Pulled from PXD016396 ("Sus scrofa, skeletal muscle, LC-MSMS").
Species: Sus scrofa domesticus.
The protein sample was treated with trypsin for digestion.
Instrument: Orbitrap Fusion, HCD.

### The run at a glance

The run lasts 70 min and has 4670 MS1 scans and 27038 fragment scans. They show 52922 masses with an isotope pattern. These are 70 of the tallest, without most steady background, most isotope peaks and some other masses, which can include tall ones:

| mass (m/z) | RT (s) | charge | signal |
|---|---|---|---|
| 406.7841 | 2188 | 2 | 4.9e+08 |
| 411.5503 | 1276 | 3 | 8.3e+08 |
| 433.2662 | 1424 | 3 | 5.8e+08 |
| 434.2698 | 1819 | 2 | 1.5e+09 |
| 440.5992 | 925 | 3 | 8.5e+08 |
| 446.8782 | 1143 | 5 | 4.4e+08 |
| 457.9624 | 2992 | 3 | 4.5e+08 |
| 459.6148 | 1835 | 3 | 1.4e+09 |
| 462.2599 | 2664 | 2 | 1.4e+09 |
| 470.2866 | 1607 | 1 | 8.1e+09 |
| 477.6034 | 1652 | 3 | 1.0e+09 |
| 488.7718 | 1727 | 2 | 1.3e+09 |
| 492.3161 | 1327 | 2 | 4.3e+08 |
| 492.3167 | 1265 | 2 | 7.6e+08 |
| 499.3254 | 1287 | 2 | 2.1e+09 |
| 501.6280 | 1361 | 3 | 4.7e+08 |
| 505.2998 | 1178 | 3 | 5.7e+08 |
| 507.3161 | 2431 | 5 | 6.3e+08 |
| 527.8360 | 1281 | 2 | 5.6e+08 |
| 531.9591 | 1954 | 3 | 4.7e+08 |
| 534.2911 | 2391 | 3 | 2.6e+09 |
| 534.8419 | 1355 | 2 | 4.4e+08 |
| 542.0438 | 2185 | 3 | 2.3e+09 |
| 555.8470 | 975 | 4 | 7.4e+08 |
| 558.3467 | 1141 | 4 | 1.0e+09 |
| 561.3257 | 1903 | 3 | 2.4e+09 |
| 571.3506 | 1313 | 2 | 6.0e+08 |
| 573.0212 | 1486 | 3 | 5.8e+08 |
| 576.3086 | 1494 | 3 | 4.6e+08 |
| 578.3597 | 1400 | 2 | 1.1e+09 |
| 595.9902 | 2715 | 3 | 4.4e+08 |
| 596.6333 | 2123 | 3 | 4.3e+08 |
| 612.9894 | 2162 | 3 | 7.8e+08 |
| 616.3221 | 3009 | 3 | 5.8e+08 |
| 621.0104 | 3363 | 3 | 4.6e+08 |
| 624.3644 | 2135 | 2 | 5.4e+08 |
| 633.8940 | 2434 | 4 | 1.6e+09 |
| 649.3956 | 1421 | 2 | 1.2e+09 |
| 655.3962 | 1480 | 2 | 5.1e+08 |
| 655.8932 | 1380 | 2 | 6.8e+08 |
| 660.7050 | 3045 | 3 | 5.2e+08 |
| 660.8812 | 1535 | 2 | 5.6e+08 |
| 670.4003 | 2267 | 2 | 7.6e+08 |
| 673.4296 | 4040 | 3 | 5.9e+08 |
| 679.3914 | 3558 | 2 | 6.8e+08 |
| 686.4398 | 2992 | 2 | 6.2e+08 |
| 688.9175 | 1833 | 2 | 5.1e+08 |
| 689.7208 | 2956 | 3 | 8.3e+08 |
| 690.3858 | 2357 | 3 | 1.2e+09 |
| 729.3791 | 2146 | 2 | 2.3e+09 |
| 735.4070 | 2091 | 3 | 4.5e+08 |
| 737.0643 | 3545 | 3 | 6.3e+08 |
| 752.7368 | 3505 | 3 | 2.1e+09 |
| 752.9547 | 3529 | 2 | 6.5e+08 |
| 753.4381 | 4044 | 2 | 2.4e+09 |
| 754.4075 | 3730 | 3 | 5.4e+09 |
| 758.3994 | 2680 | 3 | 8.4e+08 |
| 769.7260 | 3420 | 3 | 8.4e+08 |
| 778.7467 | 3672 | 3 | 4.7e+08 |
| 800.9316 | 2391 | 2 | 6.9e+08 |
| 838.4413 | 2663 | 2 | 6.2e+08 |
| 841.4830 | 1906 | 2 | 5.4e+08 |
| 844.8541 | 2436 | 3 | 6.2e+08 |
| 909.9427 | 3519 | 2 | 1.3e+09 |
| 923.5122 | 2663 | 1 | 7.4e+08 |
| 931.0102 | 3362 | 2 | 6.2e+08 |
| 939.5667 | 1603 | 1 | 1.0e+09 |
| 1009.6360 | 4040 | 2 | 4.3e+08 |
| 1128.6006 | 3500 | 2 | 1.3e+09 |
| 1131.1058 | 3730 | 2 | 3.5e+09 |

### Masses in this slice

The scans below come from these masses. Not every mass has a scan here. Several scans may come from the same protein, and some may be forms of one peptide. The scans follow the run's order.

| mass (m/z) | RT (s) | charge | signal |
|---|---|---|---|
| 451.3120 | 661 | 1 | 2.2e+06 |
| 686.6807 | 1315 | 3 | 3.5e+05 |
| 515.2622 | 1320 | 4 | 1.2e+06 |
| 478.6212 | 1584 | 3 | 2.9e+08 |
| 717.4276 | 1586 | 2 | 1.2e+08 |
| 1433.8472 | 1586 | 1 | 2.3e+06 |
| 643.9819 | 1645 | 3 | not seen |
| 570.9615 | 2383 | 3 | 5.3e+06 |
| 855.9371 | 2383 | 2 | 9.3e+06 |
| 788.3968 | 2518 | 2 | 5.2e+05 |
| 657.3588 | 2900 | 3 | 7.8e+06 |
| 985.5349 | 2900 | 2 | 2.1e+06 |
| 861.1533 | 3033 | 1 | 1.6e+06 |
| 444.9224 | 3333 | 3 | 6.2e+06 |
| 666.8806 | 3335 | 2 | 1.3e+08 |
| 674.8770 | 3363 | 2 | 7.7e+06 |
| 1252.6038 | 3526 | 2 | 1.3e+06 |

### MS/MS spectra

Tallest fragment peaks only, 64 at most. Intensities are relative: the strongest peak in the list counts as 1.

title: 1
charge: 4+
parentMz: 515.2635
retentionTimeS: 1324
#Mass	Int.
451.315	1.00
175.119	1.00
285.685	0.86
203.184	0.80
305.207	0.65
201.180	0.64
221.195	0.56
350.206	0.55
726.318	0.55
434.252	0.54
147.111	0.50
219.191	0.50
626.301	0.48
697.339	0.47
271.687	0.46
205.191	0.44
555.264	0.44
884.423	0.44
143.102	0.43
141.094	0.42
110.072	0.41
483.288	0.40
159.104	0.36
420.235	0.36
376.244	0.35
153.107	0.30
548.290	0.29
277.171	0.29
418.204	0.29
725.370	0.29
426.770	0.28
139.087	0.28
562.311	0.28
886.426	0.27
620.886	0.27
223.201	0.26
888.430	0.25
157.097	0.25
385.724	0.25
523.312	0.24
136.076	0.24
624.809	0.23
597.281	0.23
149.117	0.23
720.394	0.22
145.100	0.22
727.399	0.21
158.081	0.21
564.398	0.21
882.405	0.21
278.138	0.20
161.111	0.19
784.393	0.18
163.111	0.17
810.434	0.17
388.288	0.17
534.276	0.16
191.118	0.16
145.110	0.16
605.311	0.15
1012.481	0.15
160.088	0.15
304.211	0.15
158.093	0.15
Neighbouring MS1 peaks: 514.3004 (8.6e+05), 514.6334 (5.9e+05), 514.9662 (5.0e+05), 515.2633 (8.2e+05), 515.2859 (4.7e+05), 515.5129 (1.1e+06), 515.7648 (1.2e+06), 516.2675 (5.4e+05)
Likeliest peptide: (itraq8)-KHEAFESDLAAHQDR
Reliability: 0.95
Peak labels:
ion	m/z
imm(H)	110.07
y1-NH3	158.09
y1	175.12
b2-NH3^2+	277.17
y4^2+	278.14
b2^2+	285.69
b3^2+	350.21
b4^2+	385.72
y3	418.20
y4	555.26
b8^2+	624.81
y5	626.30
y6	697.34
y7	810.43
y9	1012.48

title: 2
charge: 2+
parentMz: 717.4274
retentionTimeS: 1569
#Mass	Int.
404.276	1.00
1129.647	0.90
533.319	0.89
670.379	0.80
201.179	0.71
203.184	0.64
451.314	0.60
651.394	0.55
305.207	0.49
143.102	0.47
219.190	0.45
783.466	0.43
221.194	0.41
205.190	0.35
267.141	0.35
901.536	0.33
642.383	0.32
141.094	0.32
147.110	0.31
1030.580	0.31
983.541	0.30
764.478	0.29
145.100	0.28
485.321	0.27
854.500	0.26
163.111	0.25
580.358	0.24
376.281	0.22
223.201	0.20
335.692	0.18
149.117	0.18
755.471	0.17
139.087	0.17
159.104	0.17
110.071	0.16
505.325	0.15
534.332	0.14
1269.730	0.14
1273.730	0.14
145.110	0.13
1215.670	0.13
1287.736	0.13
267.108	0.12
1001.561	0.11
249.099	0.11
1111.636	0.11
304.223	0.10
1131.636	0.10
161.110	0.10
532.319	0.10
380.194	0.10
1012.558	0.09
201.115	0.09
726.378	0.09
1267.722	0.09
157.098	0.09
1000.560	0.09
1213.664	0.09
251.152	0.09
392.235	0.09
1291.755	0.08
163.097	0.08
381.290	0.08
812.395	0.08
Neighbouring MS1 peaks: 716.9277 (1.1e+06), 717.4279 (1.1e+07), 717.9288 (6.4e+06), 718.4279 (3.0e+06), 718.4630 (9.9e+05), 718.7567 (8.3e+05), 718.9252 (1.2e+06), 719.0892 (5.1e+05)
Likeliest peptide: (itraq8)-VEHLAEK(itraq8)
Reliability: 0.95
Peak labels:
ion	m/z
imm(H)	110.07
int. EH-H2O	249.10
int. EH	267.11
a1	376.28
b4^2+	392.24
b1	404.28
y1	451.31
a2	505.33
b2	533.32
y2	580.36
a3	642.38
y3	651.39
b3	670.38
a4	755.47
y4	764.48
b4	783.47
b5	854.50
y5	901.54
b6	983.54
y6-H2O	1012.56
y6	1030.58

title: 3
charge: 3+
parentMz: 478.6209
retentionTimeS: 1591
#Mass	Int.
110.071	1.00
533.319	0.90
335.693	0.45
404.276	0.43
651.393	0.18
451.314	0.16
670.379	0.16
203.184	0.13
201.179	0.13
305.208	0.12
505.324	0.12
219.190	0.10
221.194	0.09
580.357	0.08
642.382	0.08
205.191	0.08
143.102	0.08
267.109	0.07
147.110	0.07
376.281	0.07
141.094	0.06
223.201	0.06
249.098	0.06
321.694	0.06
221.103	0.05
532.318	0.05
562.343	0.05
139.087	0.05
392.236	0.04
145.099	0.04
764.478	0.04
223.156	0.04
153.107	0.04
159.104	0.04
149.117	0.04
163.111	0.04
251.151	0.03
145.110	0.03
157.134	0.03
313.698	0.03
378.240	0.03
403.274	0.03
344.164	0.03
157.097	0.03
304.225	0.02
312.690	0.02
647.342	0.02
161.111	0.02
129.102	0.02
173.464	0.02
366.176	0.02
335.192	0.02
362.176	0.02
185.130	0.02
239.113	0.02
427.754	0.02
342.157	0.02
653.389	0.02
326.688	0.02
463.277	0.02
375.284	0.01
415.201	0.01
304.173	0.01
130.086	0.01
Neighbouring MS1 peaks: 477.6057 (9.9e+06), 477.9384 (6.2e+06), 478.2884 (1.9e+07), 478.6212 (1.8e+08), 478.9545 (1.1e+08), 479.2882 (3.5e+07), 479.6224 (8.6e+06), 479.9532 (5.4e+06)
The same neutral mass as scan 2, at another charge and at about the same time. Recurring here: that scan's b1, b2, b3, b4^2+, y1, y2, y3 and y4.
Likeliest peptide: (itraq8)-VEHLAEK(itraq8)
Reliability: 0.95
Peak labels:
ion	m/z
imm(H)	110.07
int. HL-CO	223.16
int. EH-CO	239.11
int. EH-H2O	249.10
int. HL	251.15
int. EH	267.11
b3-H2O^2+	326.69
b3^2+	335.69
a1	376.28
b4^2+	392.24
b1	404.28
b5^2+	427.75
y1	451.31
a2	505.32
b2	533.32
y2-H2O	562.34
y2	580.36
a3	642.38
y3	651.39
b3	670.38
y4	764.48

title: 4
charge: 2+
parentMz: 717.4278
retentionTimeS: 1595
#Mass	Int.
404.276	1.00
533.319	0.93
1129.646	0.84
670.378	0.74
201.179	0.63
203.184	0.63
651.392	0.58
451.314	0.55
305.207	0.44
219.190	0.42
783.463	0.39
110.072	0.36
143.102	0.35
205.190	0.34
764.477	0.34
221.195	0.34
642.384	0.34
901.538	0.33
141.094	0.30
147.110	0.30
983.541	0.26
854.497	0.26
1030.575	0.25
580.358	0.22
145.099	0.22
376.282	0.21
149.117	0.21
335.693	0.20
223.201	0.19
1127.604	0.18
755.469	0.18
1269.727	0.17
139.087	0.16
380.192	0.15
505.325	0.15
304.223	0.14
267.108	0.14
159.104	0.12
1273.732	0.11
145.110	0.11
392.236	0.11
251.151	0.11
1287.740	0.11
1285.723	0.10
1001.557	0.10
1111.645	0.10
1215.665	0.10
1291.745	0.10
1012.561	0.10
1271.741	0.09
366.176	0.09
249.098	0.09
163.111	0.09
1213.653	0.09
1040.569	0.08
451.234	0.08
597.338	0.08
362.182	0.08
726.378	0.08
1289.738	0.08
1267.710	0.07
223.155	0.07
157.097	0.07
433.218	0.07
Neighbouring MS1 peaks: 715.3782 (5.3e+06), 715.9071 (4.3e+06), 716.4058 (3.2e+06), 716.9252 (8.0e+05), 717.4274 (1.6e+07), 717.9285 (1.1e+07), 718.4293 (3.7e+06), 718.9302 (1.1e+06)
Same neutral mass as scan 3, in a different charge state and at about the same time. Shared peaks include scan 3's b1, b2, b3, b4^2+, y1, y2, y3 and y4.
Likeliest peptide: (itraq8)-VEHLAEK(itraq8)
Reliability: 0.95
Peak labels:
ion	m/z
imm(H)	110.07
int. HL-CO	223.16
int. EH-H2O	249.10
int. HL	251.15
int. EH	267.11
int. EHL-H2O	362.18
a1	376.28
int. EHL	380.19
b4^2+	392.24
b1	404.28
y1	451.31
a2	505.33
b2	533.32
y2	580.36
a3	642.38
y3	651.39
b3	670.38
a4	755.47
y4	764.48
b4	783.46
b5	854.50
y5	901.54
b6	983.54
y6-H2O	1012.56
y6	1030.58

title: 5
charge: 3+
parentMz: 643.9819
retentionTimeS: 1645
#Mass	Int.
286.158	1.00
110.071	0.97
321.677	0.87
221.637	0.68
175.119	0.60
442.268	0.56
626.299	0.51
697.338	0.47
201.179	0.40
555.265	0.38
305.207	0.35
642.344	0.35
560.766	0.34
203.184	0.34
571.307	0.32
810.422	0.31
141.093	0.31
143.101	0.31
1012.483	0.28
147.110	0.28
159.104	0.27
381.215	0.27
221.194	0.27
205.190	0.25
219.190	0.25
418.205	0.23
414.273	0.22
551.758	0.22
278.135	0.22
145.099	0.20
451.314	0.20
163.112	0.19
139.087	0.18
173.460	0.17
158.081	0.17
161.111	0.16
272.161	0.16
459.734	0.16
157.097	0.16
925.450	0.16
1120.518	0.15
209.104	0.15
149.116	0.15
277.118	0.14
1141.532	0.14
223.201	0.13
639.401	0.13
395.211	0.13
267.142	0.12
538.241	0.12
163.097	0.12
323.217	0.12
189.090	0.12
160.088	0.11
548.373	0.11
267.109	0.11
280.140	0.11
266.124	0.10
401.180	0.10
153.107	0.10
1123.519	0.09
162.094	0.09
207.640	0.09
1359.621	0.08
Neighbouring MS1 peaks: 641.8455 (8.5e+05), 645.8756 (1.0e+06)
Compared with scan 1, the neutral mass is about 128.10 Da lighter. Shared peaks include scan 1's y1, y3, y4, y4^2+, y5, y6, y7 and y9. Moved by the same mass, divided by the ion's charge: scan 1's b2^2+ to 221.64 (b1^2+ here), b3^2+ to 286.16 (b2^2+ here), b4^2+ to 321.68 (b3^2+ here), b8^2+ to 560.77 (b7^2+ here).
Likeliest peptide: (itraq8)-HEAFESDLAAHQDR
Reliability: 0.99
Peak labels:
ion	m/z
imm(H)	110.07
y1	175.12
int. AH	209.10
b1^2+	221.64
int. HQ	266.12
int. FE	277.12
y4^2+	278.14
int. AAH	280.14
b2^2+	286.16
b3^2+	321.68
b4^2+	395.21
y3-NH3	401.18
a1	414.27
y3	418.21
b1	442.27
b5^2+	459.73
y4-NH3	538.24
b7-H2O^2+	551.76
y4	555.27
b7^2+	560.77
b2	571.31
y5	626.30
b3	642.34
y6	697.34
y7	810.42
y8	925.45
y9	1012.48
b7	1120.52
y10-H2O	1123.52
y10	1141.53
y12	1359.62

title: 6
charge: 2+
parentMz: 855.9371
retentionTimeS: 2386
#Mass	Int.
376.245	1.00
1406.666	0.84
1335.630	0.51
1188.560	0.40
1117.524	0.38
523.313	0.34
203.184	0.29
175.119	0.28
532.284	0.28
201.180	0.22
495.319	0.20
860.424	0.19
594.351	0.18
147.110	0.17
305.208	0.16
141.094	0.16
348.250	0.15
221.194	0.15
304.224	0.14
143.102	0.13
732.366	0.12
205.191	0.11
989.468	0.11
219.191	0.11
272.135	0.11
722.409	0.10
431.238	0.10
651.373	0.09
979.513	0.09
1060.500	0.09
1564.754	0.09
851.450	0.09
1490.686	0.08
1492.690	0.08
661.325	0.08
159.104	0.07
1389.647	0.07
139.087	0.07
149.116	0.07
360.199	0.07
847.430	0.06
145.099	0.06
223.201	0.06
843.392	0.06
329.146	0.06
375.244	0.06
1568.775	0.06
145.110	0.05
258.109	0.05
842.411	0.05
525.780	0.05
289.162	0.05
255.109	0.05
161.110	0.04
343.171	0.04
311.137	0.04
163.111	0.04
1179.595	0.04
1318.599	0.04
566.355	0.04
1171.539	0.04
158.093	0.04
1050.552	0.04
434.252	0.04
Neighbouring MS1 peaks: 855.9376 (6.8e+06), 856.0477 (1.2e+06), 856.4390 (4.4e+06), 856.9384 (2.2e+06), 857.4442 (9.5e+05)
Likeliest peptide: (itraq8)-AFAGAEQAETAANR
Reliability: 0.99
Peak labels:
ion	m/z
y1-NH3	158.09
y1	175.12
int. EQ	258.11
y2-NH3	272.14
y2	289.16
int. AEQ-H2O	311.14
int. AEQ	329.15
y3-NH3	343.17
a1	348.25
y3	360.20
b1	376.25
y4	431.24
a2	495.32
b2	523.31
y5	532.28
a3	566.36
b3	594.35
b4	651.37
y6	661.33
b5	722.41
y7	732.37
y8-H2O	842.41
y8-NH3	843.39
precursor-NH3^2+	847.43
b6	851.45
y8	860.42
b7	979.51
y9	989.47
b8	1050.55
y10	1060.50
y11	1117.52
y12-NH3	1171.54
b9	1179.60
y12	1188.56
y13-NH3	1318.60
y13	1335.63

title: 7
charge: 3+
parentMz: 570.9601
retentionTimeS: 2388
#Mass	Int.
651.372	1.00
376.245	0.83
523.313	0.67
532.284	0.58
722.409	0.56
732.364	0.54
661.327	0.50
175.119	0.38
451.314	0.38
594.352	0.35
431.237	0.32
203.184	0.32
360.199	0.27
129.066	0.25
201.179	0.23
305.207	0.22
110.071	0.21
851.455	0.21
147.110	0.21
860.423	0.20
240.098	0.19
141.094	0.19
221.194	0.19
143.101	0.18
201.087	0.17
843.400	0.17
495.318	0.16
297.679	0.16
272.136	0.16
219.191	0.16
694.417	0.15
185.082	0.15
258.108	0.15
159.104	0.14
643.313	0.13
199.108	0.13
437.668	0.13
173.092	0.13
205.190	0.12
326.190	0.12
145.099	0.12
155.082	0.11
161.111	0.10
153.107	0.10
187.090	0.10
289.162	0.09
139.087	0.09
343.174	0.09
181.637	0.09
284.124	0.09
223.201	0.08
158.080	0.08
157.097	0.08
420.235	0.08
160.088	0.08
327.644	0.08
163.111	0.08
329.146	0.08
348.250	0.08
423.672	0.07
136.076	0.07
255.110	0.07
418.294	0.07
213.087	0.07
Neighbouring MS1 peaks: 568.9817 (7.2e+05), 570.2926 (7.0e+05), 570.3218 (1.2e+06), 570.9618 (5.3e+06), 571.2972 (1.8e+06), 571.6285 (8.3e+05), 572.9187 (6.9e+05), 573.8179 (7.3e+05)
Same neutral mass as scan 6, at another charge and at about the same time. Shared peaks include scan 6's y1, y2, y3, y4, y5, y6, y7 and y8.
Likeliest peptide: (itraq8)-AFAGAEQAETAANR
Reliability: 0.99
Peak labels:
ion	m/z
int. AG	129.07
int. TA-H2O	155.08
int. TA	173.09
y1	175.12
int. AE	201.09
int. EQ-H2O	240.10
int. EQ	258.11
y2-NH3	272.14
y2	289.16
int. AEQ	329.15
y3-NH3	343.17
a1	348.25
y3	360.20
b1	376.25
y4	431.24
a2	495.32
b2	523.31
y5	532.28
b3	594.35
y6-H2O	643.31
b4	651.37
y6	661.33
a5	694.42
b5	722.41
y7	732.36
y8-NH3	843.40
b6	851.46
y8	860.42

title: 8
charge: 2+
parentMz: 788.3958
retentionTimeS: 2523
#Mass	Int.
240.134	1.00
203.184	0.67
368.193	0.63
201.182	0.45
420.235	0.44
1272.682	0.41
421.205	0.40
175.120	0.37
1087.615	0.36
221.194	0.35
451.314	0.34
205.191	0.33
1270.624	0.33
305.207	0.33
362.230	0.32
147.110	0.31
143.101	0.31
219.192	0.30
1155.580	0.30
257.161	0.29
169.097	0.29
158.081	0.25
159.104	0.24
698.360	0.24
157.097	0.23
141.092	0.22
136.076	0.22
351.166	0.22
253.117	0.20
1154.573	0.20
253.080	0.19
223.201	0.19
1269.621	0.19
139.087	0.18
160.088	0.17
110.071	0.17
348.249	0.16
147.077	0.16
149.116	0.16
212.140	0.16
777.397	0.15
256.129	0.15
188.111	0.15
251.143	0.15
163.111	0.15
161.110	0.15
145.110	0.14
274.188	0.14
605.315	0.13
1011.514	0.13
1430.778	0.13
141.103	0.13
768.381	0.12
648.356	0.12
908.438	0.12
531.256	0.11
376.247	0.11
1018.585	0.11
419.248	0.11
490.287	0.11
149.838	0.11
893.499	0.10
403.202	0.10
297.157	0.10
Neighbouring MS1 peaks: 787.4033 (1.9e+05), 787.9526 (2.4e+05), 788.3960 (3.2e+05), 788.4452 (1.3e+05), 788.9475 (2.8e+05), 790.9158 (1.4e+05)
Likeliest peptide: not identified

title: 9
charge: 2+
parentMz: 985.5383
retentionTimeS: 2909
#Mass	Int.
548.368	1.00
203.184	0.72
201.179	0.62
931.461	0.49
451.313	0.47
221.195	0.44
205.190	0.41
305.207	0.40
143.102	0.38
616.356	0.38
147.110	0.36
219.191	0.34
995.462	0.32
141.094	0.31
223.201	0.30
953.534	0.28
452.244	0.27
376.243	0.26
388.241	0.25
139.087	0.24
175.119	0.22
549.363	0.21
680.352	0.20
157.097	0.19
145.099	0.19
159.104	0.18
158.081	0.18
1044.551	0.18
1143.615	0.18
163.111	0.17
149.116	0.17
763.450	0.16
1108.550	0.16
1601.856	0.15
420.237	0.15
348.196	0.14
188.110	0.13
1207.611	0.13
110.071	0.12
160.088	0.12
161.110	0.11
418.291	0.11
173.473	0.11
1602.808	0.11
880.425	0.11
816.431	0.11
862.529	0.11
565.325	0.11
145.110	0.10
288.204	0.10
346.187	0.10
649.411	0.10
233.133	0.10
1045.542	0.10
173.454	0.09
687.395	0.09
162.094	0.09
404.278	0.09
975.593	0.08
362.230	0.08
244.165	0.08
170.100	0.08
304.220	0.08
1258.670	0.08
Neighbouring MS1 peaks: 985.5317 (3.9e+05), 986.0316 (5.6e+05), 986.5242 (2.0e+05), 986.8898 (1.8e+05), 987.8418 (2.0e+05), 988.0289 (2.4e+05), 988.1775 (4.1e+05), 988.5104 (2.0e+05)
Likeliest peptide: (itraq8)-M(ox)LDAEDIVNTPK(itraq8)
Reliability: 0.99
Peak labels:
ion	m/z
intact tag	305.21
y1	451.31
b1	452.24
y2	548.37
b2	565.33
b3-CH4SO	616.36
y3	649.41
b3	680.35
b4-CH4SO	687.40
y4	763.45
b5-CH4SO	816.43
y5	862.53
b5	880.43
b6-CH4SO	931.46
precursor-CH4SO^2+	953.53
y6	975.59
b6	995.46
b7	1108.55
b8-CH4SO	1143.62
b8	1207.61

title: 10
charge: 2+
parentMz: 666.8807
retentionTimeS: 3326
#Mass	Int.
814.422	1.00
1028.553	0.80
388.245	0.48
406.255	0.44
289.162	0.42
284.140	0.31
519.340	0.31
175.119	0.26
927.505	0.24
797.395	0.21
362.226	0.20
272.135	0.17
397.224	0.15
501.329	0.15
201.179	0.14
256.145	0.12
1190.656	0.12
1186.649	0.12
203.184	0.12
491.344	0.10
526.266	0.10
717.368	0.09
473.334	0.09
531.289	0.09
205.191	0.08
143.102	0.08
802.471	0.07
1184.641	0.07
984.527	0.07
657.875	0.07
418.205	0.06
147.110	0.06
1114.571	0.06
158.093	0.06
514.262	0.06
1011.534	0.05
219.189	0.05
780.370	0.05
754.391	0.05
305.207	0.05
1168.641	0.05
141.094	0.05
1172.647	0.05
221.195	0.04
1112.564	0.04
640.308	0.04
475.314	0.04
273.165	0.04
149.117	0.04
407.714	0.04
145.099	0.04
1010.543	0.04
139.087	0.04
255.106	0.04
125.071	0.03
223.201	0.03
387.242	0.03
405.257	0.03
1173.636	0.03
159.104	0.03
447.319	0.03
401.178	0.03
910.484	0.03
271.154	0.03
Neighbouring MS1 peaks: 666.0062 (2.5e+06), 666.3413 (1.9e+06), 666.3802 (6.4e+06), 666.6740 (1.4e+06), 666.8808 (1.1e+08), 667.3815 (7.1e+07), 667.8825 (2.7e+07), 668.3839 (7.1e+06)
Likeliest peptide: (itraq8)-TIPWLENR
Reliability: 0.99
Peak labels:
ion	m/z
y1-NH3	158.09
y1	175.12
int. PW-CO	256.15
y2-NH3	272.14
int. PW	284.14
y2	289.16
int. IPW	397.22
y3-NH3	401.18
y6^2+	407.71
y3	418.21
a2	491.34
b2-H2O	501.33
y4-NH3	514.26
b2	519.34
int. PWLE	526.27
y4	531.29
int. PWLEN	640.31
precursor-H2O^2+	657.88
y5	717.37
y6-NH3	797.40
b4	802.47
y6	814.42
y7-NH3	910.48
y7	927.51

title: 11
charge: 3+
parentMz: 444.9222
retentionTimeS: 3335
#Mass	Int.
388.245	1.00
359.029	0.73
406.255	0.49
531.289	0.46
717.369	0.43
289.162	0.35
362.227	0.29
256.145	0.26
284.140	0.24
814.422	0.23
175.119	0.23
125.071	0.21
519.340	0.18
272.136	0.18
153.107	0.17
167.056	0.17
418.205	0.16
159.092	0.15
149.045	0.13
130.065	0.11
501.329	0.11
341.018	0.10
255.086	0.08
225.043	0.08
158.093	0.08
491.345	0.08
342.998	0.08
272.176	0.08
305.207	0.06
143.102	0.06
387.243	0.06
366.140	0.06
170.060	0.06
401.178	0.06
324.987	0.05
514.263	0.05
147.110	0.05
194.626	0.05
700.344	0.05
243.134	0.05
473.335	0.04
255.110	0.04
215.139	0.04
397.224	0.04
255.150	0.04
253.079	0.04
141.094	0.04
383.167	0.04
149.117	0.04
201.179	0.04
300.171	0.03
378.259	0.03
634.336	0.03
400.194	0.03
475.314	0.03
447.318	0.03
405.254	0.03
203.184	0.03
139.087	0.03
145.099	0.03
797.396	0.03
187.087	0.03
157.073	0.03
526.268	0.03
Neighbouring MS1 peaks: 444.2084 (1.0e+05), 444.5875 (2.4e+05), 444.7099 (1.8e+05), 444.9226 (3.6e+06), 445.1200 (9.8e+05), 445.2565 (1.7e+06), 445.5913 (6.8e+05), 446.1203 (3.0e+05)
Same neutral mass as scan 10, at another charge and at about the same time. Recurring here: that scan's b2, y1, y2, y3, y4, y5 and y6.
Likeliest peptide: (itraq8)-TIPWLENR
Reliability: 0.99
Peak labels:
ion	m/z
y1-NH3	158.09
imm(W)	159.09
y1	175.12
int. LE-CO	215.14
int. LE	243.13
int. PW-CO	256.15
y2-NH3	272.14
int. WL-CO	272.18
int. PW	284.14
y2	289.16
int. WL	300.17
int. IPW	397.22
y3-H2O	400.19
y3-NH3	401.18
y3	418.21
a2	491.35
y4-NH3	514.26
b2	519.34
int. PWLE	526.27
y4	531.29
y5-NH3	700.34
y5	717.37
y6-NH3	797.40
y6	814.42

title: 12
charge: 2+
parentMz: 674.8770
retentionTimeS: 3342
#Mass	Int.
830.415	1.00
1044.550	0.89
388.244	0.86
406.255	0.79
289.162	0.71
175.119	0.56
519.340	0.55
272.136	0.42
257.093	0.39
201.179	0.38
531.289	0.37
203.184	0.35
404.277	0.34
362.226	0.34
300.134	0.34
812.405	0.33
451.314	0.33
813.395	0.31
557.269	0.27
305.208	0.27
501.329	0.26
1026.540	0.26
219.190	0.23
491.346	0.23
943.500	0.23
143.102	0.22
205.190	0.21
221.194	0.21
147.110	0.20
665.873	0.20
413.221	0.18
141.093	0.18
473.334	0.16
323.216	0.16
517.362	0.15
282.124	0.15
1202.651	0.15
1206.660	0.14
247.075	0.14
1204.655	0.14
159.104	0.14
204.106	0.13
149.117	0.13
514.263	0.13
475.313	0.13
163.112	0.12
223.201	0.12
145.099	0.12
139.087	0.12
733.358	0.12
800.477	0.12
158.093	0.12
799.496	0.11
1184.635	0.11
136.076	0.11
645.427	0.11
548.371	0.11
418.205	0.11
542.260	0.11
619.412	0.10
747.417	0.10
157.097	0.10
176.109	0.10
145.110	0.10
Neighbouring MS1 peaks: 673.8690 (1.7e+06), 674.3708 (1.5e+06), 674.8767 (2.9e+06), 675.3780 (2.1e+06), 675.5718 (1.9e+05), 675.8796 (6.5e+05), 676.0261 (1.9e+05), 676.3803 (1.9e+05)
Compared with scan 10, the neutral mass is about 15.99 Da heavier. The peaks in common include that scan's b2, y1, y2, y3 and y4. Shifted by that mass: scan 10's y5 to 733.36, y6 to 830.42, y7 to 943.50.
Likeliest peptide: (itraq8)-TIPW(ox)LENR
Reliability: 0.80
Not ruled out: (itraq8)-TIP(ox)WLENR - 0.10
Peak labels, assuming the first:
ion	m/z
y1-NH3	158.09
y1	175.12
y2-NH3	272.14
y2	289.16
int. IPW(ox)	413.22
y3	418.21
a2	491.35
b2-H2O	501.33
y4-NH3	514.26
b2	519.34
y4	531.29
int. PW(ox)LE	542.26
precursor-H2O^2+	665.87
y5	733.36
y6-H2O	812.41
y6-NH3	813.40
y6	830.42
y7	943.50

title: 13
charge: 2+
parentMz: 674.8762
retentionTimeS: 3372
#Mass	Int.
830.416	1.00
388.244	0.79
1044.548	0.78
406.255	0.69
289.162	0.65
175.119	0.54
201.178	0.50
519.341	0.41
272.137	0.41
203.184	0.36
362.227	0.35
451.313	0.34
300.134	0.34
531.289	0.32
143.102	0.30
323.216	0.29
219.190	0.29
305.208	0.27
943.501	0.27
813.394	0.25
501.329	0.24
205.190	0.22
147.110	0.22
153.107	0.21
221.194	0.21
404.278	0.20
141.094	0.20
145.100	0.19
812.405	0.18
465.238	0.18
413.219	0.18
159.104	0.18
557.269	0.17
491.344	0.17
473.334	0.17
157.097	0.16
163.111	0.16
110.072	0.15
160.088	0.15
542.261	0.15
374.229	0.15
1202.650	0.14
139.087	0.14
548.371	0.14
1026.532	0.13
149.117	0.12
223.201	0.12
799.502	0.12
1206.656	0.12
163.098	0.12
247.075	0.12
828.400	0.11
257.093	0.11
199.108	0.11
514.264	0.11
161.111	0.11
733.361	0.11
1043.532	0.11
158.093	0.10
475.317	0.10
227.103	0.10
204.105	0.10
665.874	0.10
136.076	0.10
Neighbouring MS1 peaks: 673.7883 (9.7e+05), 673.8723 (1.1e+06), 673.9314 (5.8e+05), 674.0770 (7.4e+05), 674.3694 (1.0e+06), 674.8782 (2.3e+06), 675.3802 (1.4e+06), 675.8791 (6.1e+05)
Against scan 10, this peptide measures about 15.99 Da heavier. Shared peaks include scan 10's b2, y1, y2 and y4. Moved by the same mass: scan 10's y5 to 733.36, y6 to 830.42, y7 to 943.50.
Likeliest peptide: (itraq8)-TIPW(ox)LENR
Reliability: 0.70
Not ruled out: (itraq8)-TIP(ox)WLENR - 0.05
Peak labels, assuming the first:
ion	m/z
y1-NH3	158.09
y1	175.12
y2-NH3	272.14
y2	289.16
int. IPW(ox)	413.22
b2-H2O	501.33
y4-NH3	514.26
b2	519.34
y4	531.29
int. PW(ox)LE	542.26
precursor-H2O^2+	665.87
y5	733.36
y6-H2O	812.41
y6-NH3	813.39
y6	830.42
y7	943.50

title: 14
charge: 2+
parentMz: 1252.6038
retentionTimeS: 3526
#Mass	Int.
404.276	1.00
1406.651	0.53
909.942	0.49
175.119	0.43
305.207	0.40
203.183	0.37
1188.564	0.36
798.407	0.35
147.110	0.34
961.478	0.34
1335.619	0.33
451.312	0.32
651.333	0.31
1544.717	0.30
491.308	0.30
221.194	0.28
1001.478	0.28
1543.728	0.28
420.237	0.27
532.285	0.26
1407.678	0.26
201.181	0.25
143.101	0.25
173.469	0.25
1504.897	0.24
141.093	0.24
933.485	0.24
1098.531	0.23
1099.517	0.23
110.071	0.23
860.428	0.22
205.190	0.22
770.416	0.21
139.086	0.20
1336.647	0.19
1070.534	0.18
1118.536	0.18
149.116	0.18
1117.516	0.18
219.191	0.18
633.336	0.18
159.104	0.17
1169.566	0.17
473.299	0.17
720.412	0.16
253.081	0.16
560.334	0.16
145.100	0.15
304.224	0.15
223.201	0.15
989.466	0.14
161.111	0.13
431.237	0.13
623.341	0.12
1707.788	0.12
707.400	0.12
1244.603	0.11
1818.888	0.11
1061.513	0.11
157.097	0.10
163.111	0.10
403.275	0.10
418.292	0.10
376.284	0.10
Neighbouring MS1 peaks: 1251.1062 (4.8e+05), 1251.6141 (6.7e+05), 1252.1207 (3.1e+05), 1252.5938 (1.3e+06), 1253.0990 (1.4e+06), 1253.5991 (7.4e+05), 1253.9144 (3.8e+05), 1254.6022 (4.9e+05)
Compared with scan 6, the neutral mass is about 793.33 Da heavier. Shared peaks include scan 6's y1, y4, y5, y8, y9, y11, y12 and y13. Moved by the same mass: scan 6's b1 to 1169.57 (b7 here).
Likeliest peptide: (itraq8)-VSC(cam)FYHAFAGAEQAETAANR
Reliability: 0.99
Peak labels:
ion	m/z
imm(H)	110.07
y1	175.12
a1	376.28
b1	404.28
y4	431.24
b2-H2O	473.30
b2	491.31
y5	532.29
a3	623.34
b3-H2O	633.34
b3	651.33
a4	770.42
b4	798.41
y8	860.43
b5	961.48
y9	989.47
a6	1070.53
b6	1098.53
y11-H2O	1099.52
y11	1117.52
b7	1169.57
y12	1188.56
y13	1335.62
y14	1406.65
y15	1543.73

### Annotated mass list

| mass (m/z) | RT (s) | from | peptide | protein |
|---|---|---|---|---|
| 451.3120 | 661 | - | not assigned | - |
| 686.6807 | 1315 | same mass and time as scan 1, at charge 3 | (itraq8)-KHEAFESDLAAHQDR | ACTN2 |
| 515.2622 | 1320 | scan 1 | (itraq8)-KHEAFESDLAAHQDR | ACTN2 |
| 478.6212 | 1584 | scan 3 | (itraq8)-VEHLAEK(itraq8) | ACTN2 |
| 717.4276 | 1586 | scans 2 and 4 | (itraq8)-VEHLAEK(itraq8) | ACTN2 |
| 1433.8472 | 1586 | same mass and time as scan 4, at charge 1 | (itraq8)-VEHLAEK(itraq8) | ACTN2 |
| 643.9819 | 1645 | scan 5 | (itraq8)-HEAFESDLAAHQDR | ACTN2 |
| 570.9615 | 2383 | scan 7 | (itraq8)-AFAGAEQAETAANR | ACTN2 |
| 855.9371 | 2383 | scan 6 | (itraq8)-AFAGAEQAETAANR | ACTN2 |
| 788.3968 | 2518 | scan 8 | not assigned | - |
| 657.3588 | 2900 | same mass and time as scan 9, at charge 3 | (itraq8)-M(ox)LDAEDIVNTPK(itraq8) | ACTN2 |
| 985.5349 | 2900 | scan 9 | (itraq8)-M(ox)LDAEDIVNTPK(itraq8) | ACTN2 |
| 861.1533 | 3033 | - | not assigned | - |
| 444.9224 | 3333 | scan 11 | (itraq8)-TIPWLENR | ACTN2 |
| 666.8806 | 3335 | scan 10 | (itraq8)-TIPWLENR | ACTN2 |
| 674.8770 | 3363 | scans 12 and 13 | (itraq8)-TIPW(ox)LENR (site uncertain) | ACTN2 |
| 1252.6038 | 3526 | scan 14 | (itraq8)-VSC(cam)FYHAFAGAEQAETAANR | ACTN2 |

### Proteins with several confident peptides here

- Scans 1, 2, 3, 4, 5, 6, 7, 9, 10, 11, 12 and 14: 7 peptides of F-actin cross-linking protein (ACTN2, F1RHL9). These scans cover residues 228-239, 249-268, 300-307, 399-405 and 443-457 of its 894 residues. Scan 13 may belong here too.